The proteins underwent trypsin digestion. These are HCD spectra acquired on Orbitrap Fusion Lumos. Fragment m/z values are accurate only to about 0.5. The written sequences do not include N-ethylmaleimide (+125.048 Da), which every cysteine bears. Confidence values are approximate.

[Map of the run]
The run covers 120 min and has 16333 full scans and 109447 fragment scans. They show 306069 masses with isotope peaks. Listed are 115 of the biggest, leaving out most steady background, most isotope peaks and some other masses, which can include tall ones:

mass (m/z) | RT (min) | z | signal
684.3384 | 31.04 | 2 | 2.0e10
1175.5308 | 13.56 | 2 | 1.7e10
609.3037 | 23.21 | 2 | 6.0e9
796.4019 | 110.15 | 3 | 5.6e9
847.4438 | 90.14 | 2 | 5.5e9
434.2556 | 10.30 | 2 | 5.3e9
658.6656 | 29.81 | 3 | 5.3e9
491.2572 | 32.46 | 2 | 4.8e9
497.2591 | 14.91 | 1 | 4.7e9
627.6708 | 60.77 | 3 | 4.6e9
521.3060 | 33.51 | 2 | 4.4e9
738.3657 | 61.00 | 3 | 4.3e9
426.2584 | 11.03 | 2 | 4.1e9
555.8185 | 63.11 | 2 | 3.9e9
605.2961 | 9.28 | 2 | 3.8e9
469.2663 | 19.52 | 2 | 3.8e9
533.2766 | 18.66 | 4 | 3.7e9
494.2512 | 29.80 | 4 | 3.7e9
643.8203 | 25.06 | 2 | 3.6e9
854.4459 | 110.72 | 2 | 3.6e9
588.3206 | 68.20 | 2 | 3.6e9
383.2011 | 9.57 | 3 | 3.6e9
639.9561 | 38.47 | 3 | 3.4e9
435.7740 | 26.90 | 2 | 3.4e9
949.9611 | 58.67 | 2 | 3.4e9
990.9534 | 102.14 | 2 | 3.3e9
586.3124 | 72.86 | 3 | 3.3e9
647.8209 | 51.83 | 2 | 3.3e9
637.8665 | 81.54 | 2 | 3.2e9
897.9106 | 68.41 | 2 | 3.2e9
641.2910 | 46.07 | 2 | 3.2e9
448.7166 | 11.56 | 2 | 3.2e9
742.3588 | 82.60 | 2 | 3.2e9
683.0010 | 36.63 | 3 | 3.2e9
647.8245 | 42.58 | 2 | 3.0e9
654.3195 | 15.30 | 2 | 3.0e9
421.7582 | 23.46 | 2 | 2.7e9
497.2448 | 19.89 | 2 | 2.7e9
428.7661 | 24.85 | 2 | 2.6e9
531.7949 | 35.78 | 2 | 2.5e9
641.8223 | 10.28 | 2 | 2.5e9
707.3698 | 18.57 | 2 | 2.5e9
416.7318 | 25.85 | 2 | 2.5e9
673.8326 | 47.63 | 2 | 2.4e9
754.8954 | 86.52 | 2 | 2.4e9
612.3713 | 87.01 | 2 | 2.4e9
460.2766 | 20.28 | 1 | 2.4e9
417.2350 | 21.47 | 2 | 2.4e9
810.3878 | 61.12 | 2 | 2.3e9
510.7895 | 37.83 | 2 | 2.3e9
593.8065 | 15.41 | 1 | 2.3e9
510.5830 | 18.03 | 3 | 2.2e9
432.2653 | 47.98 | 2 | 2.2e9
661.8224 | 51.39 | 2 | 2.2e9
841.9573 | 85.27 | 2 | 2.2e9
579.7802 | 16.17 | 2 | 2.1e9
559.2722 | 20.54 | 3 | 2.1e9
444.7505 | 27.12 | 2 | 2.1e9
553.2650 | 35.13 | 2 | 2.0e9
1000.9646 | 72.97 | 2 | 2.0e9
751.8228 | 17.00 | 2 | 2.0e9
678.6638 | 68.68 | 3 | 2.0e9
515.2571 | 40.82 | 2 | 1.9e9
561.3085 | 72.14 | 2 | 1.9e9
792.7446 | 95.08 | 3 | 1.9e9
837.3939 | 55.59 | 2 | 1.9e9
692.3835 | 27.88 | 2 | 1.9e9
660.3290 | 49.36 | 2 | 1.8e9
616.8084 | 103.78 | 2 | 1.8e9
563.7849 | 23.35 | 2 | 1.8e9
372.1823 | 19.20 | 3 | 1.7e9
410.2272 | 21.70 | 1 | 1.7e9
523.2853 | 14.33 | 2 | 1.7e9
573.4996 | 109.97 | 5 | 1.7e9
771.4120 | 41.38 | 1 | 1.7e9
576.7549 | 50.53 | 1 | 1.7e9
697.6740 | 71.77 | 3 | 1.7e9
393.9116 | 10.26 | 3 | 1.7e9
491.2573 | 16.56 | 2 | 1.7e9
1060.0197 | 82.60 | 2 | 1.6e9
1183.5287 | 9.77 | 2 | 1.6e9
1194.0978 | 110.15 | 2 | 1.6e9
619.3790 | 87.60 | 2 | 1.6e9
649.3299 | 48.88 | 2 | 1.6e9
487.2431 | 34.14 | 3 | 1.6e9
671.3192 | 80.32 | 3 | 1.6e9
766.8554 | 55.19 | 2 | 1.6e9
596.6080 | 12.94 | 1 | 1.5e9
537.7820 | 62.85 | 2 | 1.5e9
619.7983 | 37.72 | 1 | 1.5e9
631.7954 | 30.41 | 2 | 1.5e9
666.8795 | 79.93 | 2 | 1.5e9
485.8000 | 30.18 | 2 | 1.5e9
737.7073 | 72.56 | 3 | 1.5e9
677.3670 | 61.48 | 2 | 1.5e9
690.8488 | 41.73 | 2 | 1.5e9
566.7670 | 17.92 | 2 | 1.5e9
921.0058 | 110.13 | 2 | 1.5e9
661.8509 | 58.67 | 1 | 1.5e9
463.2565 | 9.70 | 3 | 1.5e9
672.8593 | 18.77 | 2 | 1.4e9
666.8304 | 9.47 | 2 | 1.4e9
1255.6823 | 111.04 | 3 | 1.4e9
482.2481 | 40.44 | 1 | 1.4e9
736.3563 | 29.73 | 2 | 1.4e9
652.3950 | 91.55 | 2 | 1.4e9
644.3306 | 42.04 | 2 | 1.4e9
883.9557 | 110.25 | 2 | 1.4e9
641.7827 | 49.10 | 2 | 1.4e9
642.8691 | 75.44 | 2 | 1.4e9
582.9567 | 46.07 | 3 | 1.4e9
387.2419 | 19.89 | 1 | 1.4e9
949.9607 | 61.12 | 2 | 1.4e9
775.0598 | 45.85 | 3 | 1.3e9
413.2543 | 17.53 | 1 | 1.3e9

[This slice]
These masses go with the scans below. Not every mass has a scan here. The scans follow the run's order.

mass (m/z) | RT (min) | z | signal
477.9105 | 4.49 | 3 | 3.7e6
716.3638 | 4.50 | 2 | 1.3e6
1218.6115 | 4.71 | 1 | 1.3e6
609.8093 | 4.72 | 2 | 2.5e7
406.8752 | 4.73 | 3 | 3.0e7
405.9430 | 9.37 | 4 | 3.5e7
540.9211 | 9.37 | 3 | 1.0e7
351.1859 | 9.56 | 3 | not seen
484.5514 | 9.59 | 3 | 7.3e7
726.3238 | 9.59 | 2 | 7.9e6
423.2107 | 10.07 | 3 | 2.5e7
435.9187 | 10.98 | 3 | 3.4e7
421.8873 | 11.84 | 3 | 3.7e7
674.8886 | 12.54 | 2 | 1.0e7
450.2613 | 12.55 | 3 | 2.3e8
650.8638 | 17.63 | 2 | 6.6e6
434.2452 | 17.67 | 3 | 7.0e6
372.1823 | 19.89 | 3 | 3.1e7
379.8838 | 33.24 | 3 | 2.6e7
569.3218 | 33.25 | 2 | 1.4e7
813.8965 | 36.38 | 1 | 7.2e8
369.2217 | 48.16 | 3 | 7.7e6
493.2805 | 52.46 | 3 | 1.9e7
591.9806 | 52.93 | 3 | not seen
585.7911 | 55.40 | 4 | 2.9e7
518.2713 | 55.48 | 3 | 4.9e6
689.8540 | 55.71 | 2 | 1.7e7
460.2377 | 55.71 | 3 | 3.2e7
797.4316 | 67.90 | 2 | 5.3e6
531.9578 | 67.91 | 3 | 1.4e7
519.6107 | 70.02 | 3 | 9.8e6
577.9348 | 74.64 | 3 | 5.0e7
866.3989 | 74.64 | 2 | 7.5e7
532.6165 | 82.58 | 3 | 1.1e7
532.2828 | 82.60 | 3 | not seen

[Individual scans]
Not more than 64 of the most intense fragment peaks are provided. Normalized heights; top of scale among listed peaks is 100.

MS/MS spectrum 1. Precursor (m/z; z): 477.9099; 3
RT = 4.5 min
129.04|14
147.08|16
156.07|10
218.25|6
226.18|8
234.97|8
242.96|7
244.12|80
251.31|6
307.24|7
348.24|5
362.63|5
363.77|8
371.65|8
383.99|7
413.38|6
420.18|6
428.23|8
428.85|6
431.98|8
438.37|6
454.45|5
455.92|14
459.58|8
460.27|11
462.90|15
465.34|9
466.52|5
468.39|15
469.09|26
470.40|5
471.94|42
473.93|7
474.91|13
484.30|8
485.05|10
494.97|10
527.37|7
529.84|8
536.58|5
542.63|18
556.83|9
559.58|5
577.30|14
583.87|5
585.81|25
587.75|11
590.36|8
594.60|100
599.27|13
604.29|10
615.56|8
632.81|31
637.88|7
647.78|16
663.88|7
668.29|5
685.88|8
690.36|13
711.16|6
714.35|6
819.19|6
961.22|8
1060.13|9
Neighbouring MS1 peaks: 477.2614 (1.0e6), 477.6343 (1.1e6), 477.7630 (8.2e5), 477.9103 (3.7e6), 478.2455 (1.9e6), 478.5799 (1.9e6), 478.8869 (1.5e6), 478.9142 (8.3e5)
Fragment ions: y1 +K (147.08), y2 +A (218.25), y5 +EET (577.30), y6 +L (690.36), y7 +E (819.19), y9++ +HQ (542.63), y11++ +PI (647.78), b2 +HP (234.97), b3 +I (348.24), b4 +H (485.05), b5++ +Q (307.24), b6++ +E (371.65), b7++ +L (428.23), y1-H2O (129.04), y8-H2O++ (465.34), y10-H2O++ (590.36), parent-H2O+++ (471.94)
Call: HPIHQELEETAK
Estimated confidence: 0.99

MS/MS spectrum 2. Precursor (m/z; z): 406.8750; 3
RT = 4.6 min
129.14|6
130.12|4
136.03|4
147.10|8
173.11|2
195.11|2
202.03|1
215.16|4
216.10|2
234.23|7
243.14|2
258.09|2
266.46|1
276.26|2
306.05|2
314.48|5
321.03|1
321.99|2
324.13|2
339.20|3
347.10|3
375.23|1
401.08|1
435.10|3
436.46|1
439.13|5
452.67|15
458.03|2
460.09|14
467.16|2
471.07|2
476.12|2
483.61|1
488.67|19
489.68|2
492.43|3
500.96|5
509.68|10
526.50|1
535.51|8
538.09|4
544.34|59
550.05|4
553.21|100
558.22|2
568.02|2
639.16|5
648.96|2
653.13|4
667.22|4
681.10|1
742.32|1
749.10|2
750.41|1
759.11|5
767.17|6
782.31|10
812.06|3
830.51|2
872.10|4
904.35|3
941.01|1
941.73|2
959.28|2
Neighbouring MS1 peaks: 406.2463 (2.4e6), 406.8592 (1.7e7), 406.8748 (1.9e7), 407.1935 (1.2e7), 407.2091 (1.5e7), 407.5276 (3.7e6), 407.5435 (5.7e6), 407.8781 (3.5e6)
Fragment ions: y1 +K (147.10), y2 +S (234.23), y3 +I (347.10), y4 +E (476.12), y5 +Y (639.16), y6 +Q (767.17), y7 +H (904.35), y7++ (452.67), y8++ +N (509.68), y9++ +S (553.21), y9-H2O++ (544.34), b4-NH3 (435.10), a2 (173.11), imm Y (136.03)
Call: ISNHQYEISK
Estimated confidence: 0.99

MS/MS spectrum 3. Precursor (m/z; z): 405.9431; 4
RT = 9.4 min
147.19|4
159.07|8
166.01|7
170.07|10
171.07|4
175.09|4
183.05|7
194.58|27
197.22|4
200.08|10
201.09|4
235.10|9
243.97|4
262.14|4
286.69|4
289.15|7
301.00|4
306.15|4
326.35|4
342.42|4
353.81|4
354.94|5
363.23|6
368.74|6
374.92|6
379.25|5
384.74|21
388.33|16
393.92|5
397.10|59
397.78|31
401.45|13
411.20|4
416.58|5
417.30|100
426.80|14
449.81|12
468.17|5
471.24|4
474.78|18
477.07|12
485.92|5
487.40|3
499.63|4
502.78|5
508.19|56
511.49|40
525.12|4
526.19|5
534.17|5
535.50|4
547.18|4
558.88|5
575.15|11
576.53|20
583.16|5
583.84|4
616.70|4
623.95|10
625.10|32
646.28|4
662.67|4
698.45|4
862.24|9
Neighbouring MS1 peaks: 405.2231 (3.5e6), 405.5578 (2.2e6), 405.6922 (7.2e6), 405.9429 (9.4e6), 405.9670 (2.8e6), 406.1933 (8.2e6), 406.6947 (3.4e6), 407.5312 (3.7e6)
Fragment ions: y1 +R (175.09), y3 +GR (388.33), y3++ (194.58), y8++ (508.19), y9++ +H (576.53), y10++ +P (625.10), y10+++ (417.30), y12+++ +GD (474.78), b2 +AQ (200.08), b5++ +GDP (235.10), b2-NH3 (183.05), y7++ or b8-H2O++ (426.80), parent-H2O++++ (401.45)
Call: AQGDPHYTTFDGRR
Estimated confidence: 0.99

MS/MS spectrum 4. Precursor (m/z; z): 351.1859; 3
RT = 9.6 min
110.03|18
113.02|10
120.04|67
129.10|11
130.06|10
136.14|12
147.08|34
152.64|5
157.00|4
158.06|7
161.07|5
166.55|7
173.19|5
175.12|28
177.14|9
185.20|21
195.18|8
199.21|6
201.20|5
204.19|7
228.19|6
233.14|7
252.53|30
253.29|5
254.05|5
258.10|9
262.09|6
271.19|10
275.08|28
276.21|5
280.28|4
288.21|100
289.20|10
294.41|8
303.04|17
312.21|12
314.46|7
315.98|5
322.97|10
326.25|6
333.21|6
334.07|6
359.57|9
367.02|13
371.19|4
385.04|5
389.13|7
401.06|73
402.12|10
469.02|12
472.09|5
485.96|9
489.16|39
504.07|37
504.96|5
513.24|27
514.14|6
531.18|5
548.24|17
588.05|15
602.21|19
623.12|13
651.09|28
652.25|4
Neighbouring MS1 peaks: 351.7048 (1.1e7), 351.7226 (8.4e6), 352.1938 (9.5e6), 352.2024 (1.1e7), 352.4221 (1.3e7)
Fragment ions: y1 +R (175.12), y2 +I (288.21), y3 +I (401.06), y4 +F (548.24), b2 +HH (275.08), b4++ +GG (195.18), b5 +D (504.07), b5++ (252.53), b6 +F (651.09), b6++ (326.25), imm H (110.03), imm F (120.04), y3 13C (402.12), b5 13C (504.96), b6 13C (652.25)
Call: HHGGDFIIR
Estimated confidence: 0.99

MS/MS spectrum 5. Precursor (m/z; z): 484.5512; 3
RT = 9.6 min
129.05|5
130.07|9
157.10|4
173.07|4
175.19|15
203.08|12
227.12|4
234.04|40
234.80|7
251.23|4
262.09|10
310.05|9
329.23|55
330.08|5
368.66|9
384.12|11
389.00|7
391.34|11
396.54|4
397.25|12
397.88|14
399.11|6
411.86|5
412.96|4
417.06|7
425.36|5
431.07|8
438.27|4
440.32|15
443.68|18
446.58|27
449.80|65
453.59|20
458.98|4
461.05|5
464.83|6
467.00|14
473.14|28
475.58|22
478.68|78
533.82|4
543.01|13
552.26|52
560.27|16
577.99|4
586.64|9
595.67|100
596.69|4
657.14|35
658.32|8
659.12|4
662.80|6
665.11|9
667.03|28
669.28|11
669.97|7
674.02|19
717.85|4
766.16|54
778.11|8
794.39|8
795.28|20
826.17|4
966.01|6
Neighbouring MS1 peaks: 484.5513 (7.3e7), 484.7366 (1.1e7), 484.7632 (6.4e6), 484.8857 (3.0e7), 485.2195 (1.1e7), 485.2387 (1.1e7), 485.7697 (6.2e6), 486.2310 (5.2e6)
Fragment ions: y1 +R (175.19), y4 +QGA (431.07), y5 +E (560.27), y6 +P (657.14), y6++ (329.23), y7 +H (794.39), y10++ +HGD (552.26), y10+++ (368.66), y11++ +S (595.67), y12++ +F (669.28), b2 +NF (262.09), b7 (795.28), b10+++ +PEQ (384.12), y1-H2O (157.10), a2 (234.04), y7++ or y11+++ (397.88), parent-H2O+++ (478.68)
Call: NFSHGDHPEQGAR
Estimated confidence: 0.99

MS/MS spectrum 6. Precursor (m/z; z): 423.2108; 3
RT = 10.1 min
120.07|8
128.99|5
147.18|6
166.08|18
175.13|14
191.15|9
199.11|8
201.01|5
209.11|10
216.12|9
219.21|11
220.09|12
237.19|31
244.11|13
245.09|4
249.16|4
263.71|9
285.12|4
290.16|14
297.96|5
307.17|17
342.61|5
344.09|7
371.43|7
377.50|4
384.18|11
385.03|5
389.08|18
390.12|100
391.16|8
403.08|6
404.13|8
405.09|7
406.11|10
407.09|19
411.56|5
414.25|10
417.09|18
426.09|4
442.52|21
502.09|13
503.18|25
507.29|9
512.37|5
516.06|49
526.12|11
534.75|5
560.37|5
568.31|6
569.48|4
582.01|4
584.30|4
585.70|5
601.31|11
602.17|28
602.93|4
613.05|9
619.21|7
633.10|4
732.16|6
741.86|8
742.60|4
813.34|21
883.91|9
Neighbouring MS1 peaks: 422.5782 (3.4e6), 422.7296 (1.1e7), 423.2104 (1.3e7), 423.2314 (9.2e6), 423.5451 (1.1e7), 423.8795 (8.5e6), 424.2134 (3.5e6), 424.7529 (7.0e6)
Fragment ions: y1 +R (175.13), y2 +D (290.16), y3 +V (389.08), y5++ +SH (307.17), y7 +AE (813.34), y7++ (407.09), y8++ +A (442.52), y9++ +F (516.06), y10+++ +H (390.12), b2 +VH (237.19), b3 +F (384.18), a2 (209.11), b5++ or y4++ (263.71), y4 or b5 (526.12), imm F (120.07)
Call: VHFAAESHVDR
Estimated confidence: 0.99

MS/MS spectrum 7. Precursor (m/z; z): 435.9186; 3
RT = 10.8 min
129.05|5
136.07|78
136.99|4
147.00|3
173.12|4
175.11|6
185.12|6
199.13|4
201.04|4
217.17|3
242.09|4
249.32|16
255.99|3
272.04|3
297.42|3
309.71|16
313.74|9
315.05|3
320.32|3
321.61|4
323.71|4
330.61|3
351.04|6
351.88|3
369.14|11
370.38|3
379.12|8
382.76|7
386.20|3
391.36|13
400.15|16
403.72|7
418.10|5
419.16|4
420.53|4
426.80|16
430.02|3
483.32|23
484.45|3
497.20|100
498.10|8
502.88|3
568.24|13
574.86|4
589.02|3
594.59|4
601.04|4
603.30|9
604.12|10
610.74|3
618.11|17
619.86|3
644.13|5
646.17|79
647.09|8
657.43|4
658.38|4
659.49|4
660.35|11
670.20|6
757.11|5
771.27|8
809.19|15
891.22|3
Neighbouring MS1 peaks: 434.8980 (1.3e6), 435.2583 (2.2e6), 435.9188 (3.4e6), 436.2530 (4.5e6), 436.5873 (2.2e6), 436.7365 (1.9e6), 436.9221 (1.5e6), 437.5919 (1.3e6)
Fragment ions: y1 +K (147.00), y3 +PR (400.15), y4 +P (497.20), y4++ (249.32), y5 +Y (660.35), y5++ (330.61), y9++ (604.12), b2 +VR (255.99), b3 +I (369.14), b4 +N (483.32), b5 +Y (646.17), b5++ (323.71), b6 +Y (809.19), imm Y (136.07), b4 13C (484.45), y4 13C (498.10), b5 13C (647.09)
Call: VRINYYPPRK
Estimated confidence: 0.99

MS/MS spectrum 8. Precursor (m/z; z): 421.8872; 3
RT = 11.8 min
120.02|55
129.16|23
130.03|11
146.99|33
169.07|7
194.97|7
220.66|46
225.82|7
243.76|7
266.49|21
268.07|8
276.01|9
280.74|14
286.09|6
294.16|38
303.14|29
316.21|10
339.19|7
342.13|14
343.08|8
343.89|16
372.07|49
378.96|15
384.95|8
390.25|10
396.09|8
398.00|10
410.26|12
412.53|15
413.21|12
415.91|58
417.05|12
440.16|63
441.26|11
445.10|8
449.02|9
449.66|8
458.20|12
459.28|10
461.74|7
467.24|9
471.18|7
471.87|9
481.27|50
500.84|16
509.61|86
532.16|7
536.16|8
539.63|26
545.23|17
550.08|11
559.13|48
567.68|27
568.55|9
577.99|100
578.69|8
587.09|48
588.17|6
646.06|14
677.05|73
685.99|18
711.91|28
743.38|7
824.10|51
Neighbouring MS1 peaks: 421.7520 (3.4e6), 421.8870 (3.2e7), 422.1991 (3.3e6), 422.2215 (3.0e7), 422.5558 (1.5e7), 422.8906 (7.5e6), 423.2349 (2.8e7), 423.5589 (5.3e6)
Fragment ions: y1 +K (146.99), y3 +GV (303.14), y4 +H (440.16), y4++ (220.66), y5 +F (587.09), y5++ (294.16), y6 +V (685.99), y6++ (343.89), y9++ +RYE (567.68), y9+++ (378.96), b3 +ERY (449.02), b4 +E (577.99), b5 +V (677.05), b5++ (339.19), b6 +F (824.10), b6++ (412.53), b7++ +H (481.27), b8++ +G (509.61), b9++ +V (559.13), b9-H2O++ or a4 (550.08), parent-H2O+++ (415.91), imm F (120.02), y4 13C (441.26), y5 13C (588.17)
Call: ERYEVFHGVK
Estimated confidence: 0.99

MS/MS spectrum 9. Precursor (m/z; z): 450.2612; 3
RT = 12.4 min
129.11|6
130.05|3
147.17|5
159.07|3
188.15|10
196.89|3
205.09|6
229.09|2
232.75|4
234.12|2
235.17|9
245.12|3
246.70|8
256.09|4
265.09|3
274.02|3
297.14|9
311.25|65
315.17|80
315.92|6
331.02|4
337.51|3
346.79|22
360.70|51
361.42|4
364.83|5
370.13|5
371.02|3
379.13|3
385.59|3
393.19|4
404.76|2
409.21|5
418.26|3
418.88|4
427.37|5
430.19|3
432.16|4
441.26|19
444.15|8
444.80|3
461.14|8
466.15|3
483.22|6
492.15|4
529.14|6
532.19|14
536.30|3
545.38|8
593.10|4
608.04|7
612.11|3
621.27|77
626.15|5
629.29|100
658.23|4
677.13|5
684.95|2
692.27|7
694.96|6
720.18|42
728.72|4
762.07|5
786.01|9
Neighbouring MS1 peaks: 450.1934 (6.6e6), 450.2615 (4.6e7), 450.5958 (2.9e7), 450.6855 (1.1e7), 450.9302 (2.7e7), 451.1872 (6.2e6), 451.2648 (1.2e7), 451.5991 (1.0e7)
Fragment ions: y4 (461.14), y5 +A (532.19), y6 +P (629.29), y6++ (315.17), b3 +HRV (393.19), b4 +V (492.15), b5 +E (621.27), b5++ (311.25), b6 +V (720.18), b6++ (360.70), b8+++ +PA (297.14)
Call: HRVVEVPASNLK
Estimated confidence: 0.99

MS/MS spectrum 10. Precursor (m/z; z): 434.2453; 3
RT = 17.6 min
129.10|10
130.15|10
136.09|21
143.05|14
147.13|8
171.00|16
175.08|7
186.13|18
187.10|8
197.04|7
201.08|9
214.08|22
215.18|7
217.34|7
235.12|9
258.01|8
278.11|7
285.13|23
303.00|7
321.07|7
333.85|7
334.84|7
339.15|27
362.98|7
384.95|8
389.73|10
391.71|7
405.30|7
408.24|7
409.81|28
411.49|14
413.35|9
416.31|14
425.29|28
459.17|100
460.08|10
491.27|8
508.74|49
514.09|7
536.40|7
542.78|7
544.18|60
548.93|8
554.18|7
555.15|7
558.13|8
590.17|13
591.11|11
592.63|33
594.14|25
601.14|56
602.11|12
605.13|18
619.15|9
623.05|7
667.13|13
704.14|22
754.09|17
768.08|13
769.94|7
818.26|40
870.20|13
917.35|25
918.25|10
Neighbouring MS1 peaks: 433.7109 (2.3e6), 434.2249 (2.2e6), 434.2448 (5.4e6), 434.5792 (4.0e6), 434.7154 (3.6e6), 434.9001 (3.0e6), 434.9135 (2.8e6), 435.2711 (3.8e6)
Fragment ions: y1 +K (147.13), y7 (818.26), y7++ (409.81), y8 +V (917.35), y8++ (459.17), y9++ +V (508.74), y10++ +A (544.18), y11++ +N (601.14), b2 +VN (214.08), b3 +A (285.13), y1-H2O (129.10), y2-H2O (258.01), b2-NH3 (197.04), a2 (186.13), y8 13C (918.25)
Call: VNAVVSELRGEK
Estimated confidence: 0.99

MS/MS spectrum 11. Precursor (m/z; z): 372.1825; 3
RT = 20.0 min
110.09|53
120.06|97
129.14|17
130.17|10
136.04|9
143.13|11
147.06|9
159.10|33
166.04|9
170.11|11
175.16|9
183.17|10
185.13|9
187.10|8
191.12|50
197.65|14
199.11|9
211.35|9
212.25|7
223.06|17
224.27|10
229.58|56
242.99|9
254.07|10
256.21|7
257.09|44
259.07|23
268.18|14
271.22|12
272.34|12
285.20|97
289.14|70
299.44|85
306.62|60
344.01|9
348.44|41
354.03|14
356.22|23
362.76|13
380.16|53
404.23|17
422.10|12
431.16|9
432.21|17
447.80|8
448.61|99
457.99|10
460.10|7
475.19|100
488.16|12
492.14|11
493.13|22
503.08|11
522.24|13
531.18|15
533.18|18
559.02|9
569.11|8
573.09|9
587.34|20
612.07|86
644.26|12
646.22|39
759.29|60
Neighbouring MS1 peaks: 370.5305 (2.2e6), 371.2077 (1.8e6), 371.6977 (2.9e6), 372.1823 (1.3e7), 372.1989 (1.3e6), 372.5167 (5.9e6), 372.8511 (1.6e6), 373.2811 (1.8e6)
Fragment ions: y1 +R (175.16), y3 +GG (289.14), y4 +W (475.19), y5++ +H (306.62), y6 +F (759.29), y6++ (380.16), y7++ +H (448.61), y7+++ (299.44), y8++ +F (522.24), y8+++ (348.44), b3 +AFH (356.22), a2 (191.12), imm H (110.09), imm F (120.06), imm W (159.10)
Call: AFHFHWGGR
Estimated confidence: 0.99

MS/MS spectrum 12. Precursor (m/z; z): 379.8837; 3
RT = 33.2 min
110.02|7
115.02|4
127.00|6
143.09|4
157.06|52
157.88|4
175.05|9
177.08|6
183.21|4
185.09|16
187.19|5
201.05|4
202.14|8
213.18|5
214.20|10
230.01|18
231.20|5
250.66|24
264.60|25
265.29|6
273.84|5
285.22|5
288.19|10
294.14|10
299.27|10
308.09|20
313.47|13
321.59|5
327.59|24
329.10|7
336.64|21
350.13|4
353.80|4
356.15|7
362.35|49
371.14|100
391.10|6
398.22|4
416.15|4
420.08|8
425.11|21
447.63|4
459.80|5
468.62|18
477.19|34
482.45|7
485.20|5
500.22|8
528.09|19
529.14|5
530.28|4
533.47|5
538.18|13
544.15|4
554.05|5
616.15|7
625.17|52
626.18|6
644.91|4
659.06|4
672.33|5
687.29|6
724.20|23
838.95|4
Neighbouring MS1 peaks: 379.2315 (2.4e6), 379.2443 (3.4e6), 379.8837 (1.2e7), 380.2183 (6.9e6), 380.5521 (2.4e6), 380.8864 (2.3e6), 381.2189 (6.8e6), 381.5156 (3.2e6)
Fragment ions: y1 +R (175.05), y2 +L (288.19), y3 +H (425.11), y4 +I (538.18), y5 +S (625.17), y5++ (313.47), y6 +V (724.20), y6++ (362.35), y7++ +D (420.08), y8++ +N (477.19), b2 +AL (185.09), b3 +N (299.27), a2 (157.06), imm H (110.02), y5 13C (626.18)
Call: ALNDVSIHLR
Estimated confidence: 0.99

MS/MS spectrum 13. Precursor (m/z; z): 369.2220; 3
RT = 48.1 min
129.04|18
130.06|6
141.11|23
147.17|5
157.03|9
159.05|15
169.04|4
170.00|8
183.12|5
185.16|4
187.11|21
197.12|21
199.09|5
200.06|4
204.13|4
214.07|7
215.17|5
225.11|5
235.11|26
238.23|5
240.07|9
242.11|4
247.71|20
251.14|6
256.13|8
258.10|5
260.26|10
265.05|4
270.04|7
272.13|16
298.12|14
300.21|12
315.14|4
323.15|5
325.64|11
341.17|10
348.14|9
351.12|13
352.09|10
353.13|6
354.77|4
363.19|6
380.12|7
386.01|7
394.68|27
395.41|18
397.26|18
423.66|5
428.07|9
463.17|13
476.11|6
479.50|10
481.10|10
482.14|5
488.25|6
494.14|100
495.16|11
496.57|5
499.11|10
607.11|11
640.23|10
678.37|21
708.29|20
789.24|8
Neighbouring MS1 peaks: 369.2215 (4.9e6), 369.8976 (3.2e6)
Fragment ions: y1 +K (147.17), y2 +L (260.26), y3 +H (397.26), y4 +P (494.14), y4++ (247.71), y6 +AL (678.37), b2 +LW (300.21), b3 +Q (428.07), b4 +A (499.11), b7++ +LPH (423.66), y1-H2O (129.04), a2 (272.13), imm W (159.05), y4 13C (495.16)
Call: LWQALPHLK
Estimated confidence: 0.99

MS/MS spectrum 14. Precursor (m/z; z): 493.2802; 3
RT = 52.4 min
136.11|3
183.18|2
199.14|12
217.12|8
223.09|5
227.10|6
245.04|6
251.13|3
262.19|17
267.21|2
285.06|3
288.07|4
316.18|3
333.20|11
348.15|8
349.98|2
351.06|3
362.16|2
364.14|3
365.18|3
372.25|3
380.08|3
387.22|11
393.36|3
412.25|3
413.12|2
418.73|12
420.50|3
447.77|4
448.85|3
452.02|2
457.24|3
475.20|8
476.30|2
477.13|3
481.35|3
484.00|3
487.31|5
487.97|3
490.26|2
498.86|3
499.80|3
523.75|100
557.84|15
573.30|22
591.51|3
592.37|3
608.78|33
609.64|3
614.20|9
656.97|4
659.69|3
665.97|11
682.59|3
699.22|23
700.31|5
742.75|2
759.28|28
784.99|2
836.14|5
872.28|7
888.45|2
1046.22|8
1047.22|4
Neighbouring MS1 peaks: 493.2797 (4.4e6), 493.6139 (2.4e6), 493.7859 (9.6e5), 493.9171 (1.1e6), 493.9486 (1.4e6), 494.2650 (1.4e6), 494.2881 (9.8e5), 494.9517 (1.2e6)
Fragment ions: y2 +LR (288.07), y3 +V (387.22), y6 +PNT (699.22), y7++ +H (418.73), y8++ +L (475.20), y9++ +P (523.75), y10++ +V (573.30), y11++ +A (608.78), y12++ +N (665.97), b2 +FN (262.19), b3 +A (333.20), y6 13C (700.31)
Call: FNAVPLHPNTVLR
Estimated confidence: 0.99

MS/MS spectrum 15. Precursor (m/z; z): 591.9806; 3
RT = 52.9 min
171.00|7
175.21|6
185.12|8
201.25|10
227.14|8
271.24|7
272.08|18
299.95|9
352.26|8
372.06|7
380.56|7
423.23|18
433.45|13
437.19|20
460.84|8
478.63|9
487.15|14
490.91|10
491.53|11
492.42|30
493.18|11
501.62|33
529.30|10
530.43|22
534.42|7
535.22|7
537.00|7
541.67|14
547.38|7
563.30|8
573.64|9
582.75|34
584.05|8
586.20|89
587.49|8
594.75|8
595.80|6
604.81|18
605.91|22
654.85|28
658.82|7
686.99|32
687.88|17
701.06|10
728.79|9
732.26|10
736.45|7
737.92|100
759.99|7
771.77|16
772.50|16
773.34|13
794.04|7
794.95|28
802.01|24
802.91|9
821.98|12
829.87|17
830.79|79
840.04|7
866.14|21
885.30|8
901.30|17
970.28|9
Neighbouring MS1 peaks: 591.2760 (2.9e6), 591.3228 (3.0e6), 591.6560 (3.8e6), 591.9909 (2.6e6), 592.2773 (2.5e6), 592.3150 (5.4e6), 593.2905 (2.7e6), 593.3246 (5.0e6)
Fragment ions: y5 (487.15), y6 +V (586.20), y8 +AD (772.50), y9 +E (901.30), y12++ +HGI (604.81), y14++ +HE (737.92), y14+++ (492.42), b2 +WL (299.95), b5++ +HEH (352.26), b6++ +G (380.56), b8++ +IE (501.62), b9++ +A (537.00), b10++ +D (594.75), a2 (272.08), a6 (732.26), b3 or b7++ (437.19)
Call: WLHEHGIEADVVLGAK
Estimated confidence: 0.99

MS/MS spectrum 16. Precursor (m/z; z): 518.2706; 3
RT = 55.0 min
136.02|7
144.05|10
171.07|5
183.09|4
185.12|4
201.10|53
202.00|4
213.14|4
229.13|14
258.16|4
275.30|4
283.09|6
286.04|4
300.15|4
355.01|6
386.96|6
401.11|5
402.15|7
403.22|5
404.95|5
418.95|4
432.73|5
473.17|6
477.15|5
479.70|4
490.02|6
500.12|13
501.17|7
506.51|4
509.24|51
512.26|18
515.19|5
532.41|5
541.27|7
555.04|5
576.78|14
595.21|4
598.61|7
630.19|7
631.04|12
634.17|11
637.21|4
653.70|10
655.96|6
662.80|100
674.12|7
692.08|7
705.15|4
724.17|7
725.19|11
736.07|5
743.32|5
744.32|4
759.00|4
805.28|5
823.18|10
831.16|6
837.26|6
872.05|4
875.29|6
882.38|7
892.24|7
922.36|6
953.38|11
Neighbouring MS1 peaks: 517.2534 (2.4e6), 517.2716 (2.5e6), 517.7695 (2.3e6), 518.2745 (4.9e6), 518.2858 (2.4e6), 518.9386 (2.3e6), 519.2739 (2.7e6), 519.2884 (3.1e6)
Fragment ions: y8 (882.38), y9 +A (953.38), y9++ (477.15), y10++ +Q (541.27), y11++ +A (576.78), y12++ +D (634.17), y13++ +G (662.80), b2 +DL (229.13), b3 +G (286.04), b10++ (500.12), y13-H2O++ (653.70), a2 (201.10), parent-H2O+++ (512.26)
Call: DLGDAQAEVVHSLAK
Estimated confidence: 0.99

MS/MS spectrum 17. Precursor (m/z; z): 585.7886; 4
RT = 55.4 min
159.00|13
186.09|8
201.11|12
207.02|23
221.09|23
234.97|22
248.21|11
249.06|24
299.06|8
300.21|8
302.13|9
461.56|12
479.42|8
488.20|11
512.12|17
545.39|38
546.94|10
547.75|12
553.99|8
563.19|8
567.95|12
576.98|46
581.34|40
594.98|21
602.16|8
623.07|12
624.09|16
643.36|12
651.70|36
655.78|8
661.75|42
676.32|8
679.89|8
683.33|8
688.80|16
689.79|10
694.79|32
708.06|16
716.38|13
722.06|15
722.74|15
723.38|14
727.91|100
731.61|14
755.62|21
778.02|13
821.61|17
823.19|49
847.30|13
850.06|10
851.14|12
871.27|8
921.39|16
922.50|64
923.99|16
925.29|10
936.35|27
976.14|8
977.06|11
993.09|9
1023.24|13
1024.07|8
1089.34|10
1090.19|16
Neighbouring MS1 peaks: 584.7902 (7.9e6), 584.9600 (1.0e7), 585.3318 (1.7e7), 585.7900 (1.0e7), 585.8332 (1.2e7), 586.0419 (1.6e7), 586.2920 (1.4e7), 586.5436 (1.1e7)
Fragment ions: y2 +TK (248.21), y6 (847.30), y8++ +LE (545.39), y9++ +V (594.98), y10++ +N (651.70), y11++ +E (716.38), y15++ (923.99), b11++ (576.98), b11-H2O++ (567.95), parent-H2O++++ (581.34)
Call: GTVVHGQN[Deamidated]DENVLEYHLWTK
Estimated confidence: 0.50
Could also be: GTVVHGQ[Deamidated]NDENVLEYHLWTK (0.30); GTVVHGQNDENVLEYHLWTK selected as M+1 (0.15)

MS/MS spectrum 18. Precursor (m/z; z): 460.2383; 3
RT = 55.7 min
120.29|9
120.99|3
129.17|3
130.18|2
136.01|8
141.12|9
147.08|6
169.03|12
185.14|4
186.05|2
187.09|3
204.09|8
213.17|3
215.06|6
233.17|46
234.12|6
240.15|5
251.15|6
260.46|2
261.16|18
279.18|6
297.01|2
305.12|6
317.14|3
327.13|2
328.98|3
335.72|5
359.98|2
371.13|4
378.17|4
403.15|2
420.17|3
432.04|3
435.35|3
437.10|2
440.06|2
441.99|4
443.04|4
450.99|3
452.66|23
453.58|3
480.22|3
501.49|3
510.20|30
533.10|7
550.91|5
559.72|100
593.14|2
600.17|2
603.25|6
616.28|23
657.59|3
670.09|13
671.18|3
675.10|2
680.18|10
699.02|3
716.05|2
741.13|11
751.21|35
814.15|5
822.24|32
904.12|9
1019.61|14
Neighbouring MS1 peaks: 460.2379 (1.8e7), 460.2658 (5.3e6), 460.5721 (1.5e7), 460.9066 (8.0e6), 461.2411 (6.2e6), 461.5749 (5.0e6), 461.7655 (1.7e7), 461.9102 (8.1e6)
Fragment ions: y1 +K (147.08), y3 +AS (305.12), y4 +D (420.17), y5 +L (533.10), y6 +H (670.09), y6++ (335.72), y7 +A (741.13), y7++ (371.13), y8 +Y (904.12), y8++ (452.66), y9 +D (1019.61), y9++ (510.20), y10++ +V (559.72), y11++ +L (616.28), b2 +FL (261.16), b8++ (480.22), y4-NH3 (403.15), a2 (233.17), imm Y (136.01), y6 13C (671.18)
Call: FLVDYAHLDASK
Estimated confidence: 0.99

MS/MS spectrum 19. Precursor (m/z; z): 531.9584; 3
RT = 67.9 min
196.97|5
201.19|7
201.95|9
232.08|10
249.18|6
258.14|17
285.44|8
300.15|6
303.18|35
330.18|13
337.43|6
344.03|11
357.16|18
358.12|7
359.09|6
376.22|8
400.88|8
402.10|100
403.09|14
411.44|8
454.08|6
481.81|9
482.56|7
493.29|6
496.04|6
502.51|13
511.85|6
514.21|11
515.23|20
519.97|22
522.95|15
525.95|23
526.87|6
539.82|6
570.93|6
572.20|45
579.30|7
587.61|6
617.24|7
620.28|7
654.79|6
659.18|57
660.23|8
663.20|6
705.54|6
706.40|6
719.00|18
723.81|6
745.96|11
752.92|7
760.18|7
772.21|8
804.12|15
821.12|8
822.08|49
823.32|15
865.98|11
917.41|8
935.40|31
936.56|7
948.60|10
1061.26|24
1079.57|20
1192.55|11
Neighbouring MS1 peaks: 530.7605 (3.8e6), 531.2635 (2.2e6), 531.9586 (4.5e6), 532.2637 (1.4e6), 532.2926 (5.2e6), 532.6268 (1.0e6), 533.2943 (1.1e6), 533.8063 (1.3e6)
Fragment ions: y2 +GR (232.08), y3 +A (303.18), y4 +V (402.10), y5 +I (515.23), y5++ (258.14), y6 +G (572.20), y7 +S (659.18), y7++ (330.18), y8 +L (772.21), b6++ (376.22), b7 +A (822.08), b8 +L (935.40), b9++ +S (511.85), b10 +G (1079.57), b11 +I (1192.55), b5-H2O (620.28), b8-H2O (917.41), a3 (344.03), parent-H2O+++ (525.95), y4 13C (403.09), y7 13C (660.23), b8 13C (936.56)
Call: EELHELALSGIVAGR
Estimated confidence: 0.99

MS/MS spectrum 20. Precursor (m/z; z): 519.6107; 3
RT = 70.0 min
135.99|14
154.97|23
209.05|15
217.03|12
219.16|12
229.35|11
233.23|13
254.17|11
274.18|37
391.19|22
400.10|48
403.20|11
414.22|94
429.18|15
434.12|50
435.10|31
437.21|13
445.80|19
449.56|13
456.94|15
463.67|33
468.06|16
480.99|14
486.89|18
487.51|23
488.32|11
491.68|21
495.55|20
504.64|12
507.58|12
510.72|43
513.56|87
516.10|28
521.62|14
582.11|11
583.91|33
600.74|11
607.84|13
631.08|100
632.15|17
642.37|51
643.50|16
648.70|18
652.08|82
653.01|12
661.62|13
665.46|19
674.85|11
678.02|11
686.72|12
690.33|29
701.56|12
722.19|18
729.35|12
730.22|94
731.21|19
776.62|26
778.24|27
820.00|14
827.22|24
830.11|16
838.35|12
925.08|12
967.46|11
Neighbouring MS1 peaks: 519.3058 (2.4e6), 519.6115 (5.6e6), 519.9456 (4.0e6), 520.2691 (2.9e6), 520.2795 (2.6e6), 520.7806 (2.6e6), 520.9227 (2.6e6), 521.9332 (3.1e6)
Fragment ions: y2 +VR (274.18), y3 +E (403.20), y4 +L (516.10), y5 +D (631.08), y7++ +HV (434.12), y8++ +D (491.68), y10++ +AL (583.91), y11++ +H (652.08), b2 +PG (154.97), b3 +V (254.17), b4 +H (391.19), b7 +ALD (690.33), b8 +H (827.22), b8++ (414.22), b9++ +V (463.67), b12++ +DLE (642.37), y6 or y13++ (730.22), parent-H2O+++ (513.56), y5 13C (632.15)
Call: PGVHALDHVDLEVR
Estimated confidence: 0.99

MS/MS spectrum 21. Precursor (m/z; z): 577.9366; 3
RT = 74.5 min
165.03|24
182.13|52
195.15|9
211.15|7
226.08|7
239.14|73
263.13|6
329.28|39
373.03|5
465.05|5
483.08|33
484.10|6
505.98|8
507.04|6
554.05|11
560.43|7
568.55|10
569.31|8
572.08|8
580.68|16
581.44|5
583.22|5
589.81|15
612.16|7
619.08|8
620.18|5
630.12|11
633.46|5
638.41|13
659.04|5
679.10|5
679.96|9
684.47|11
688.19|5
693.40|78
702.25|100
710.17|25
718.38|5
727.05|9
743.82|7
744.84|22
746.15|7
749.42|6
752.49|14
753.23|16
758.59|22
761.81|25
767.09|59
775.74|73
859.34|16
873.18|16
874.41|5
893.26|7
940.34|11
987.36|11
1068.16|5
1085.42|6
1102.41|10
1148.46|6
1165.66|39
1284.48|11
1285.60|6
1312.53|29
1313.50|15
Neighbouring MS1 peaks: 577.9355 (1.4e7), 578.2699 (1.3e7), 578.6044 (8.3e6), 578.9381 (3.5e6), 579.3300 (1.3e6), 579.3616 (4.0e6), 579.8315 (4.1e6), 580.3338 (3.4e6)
Fragment ions: y1 +Y (182.13), y2 +F (329.28), y4 +PQ (554.05), y5 +R (710.17), y6 +Y (873.18), y7 +N (987.36), y8 +D (1102.41), b2 +HT (239.14), b4 +PF (483.08), b5 +F (630.12), b6++ +D (373.03), b7 +N (859.34), b9++ +YR (589.81), b10++ +P (638.41), b11++ +Q (702.25), b12++ +F (775.74), y8-NH3 (1085.42), b4-H2O (465.05), b5-H2O (612.16), b9-H2O++ (580.68), b11-H2O++ (693.40), a2 (211.15), parent-H2O+++ (572.08), b4 13C (484.10)
Call: HTPFFDNYRPQFY
Estimated confidence: 0.99

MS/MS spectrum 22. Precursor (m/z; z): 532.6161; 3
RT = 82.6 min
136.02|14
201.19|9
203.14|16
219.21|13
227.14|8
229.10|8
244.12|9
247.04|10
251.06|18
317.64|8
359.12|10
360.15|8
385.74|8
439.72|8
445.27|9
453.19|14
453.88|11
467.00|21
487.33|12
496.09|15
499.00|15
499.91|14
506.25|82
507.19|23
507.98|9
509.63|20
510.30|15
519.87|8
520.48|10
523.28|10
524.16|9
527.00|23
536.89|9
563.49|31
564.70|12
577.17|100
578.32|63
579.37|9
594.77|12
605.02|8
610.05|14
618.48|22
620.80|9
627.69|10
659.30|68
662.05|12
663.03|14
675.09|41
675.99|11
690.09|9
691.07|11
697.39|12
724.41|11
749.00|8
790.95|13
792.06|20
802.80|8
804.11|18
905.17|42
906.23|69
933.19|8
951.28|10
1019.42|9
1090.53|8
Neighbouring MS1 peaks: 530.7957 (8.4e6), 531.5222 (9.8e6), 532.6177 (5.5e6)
Fragment ions: y3 +ALR (359.12), y4 +F (506.25), y5 +A (577.17), y6 +I (690.09), y7 +N (804.11), y8 +E (933.19), y8++ (467.00), y10++ +IY (605.02), b3 +DRN (385.74), b4 +I (499.00), b7 +YEN (905.17), b7++ (453.19), b8++ +I (509.63), b10++ +AF (618.48), b5 or y11++ (662.05), imm Y (136.02), y4 13C (507.19)
Call: DRNIYENIAFALR selected as M+1
Estimated confidence: 0.98

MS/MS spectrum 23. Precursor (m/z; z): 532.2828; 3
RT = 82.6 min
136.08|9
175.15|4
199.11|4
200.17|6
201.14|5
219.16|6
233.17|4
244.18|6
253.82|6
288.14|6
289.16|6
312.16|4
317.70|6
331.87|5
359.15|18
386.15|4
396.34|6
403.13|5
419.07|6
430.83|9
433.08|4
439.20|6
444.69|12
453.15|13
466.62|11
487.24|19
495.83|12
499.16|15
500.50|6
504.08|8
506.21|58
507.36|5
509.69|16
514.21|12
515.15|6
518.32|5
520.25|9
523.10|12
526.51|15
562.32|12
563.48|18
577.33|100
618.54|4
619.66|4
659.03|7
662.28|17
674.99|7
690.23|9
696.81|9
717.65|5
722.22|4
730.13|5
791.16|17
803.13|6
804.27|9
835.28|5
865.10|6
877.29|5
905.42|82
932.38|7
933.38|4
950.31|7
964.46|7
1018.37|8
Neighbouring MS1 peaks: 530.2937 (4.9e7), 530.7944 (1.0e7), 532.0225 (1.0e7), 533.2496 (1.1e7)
Fragment ions: y1 +R (175.15), y2 +L (288.14), y3 +A (359.15), y4 +F (506.21), y5 +A (577.33), y6 +I (690.23), y7 +N (804.27), b3 +DRN (386.15), b4 +I (499.16), b6 +YE (791.16), b6++ (396.34), b7 +N (905.42), b7++ (453.15), b8 +I (1018.37), b8++ (509.69), a2 (244.18), b7-NH3++ or b7-H2O++ (444.69), b5 or y11++ (662.28), parent-H2O+++ (526.51), imm Y (136.08), y4 13C (507.36)
Call: DRNIYENIAFALR
Estimated confidence: 0.99

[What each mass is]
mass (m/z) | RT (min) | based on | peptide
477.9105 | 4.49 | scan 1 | HPIHQELEETAK
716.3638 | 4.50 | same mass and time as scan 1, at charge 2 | HPIHQELEETAK
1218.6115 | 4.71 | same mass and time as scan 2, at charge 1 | ISNHQYEISK
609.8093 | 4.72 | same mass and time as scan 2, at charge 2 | ISNHQYEISK
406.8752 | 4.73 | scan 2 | ISNHQYEISK
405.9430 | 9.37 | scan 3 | AQGDPHYTTFDGRR
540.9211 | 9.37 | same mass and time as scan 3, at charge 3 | AQGDPHYTTFDGRR
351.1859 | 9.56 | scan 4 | HHGGDFIIR
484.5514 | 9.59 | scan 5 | NFSHGDHPEQGAR
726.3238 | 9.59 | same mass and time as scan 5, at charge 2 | NFSHGDHPEQGAR
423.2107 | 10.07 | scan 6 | VHFAAESHVDR
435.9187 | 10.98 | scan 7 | VRINYYPPRK
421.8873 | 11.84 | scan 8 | ERYEVFHGVK
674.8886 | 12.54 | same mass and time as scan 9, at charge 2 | HRVVEVPASNLK
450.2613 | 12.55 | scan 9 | HRVVEVPASNLK
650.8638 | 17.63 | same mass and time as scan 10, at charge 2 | VNAVVSELRGEK
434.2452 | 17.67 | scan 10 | VNAVVSELRGEK
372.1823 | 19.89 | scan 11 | AFHFHWGGR
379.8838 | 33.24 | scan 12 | ALNDVSIHLR
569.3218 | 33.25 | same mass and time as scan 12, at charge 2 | ALNDVSIHLR
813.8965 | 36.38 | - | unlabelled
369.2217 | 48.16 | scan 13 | LWQALPHLK
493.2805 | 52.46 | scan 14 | FNAVPLHPNTVLR
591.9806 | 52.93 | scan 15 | WLHEHGIEADVVLGAK
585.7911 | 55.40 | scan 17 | GTVVHGQN[Deamidated]DENVLEYHLWTK (modification uncertain)
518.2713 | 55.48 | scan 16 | DLGDAQAEVVHSLAK
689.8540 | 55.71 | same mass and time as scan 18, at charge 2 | FLVDYAHLDASK
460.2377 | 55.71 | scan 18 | FLVDYAHLDASK
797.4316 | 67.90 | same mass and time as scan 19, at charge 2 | EELHELALSGIVAGR
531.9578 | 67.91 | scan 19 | EELHELALSGIVAGR
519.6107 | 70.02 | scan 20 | PGVHALDHVDLEVR
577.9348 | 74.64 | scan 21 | HTPFFDNYRPQFY
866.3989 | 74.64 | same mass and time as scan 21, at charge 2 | HTPFFDNYRPQFY
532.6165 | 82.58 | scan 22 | DRNIYENIAFALR selected as M+1
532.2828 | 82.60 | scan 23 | DRNIYENIAFALR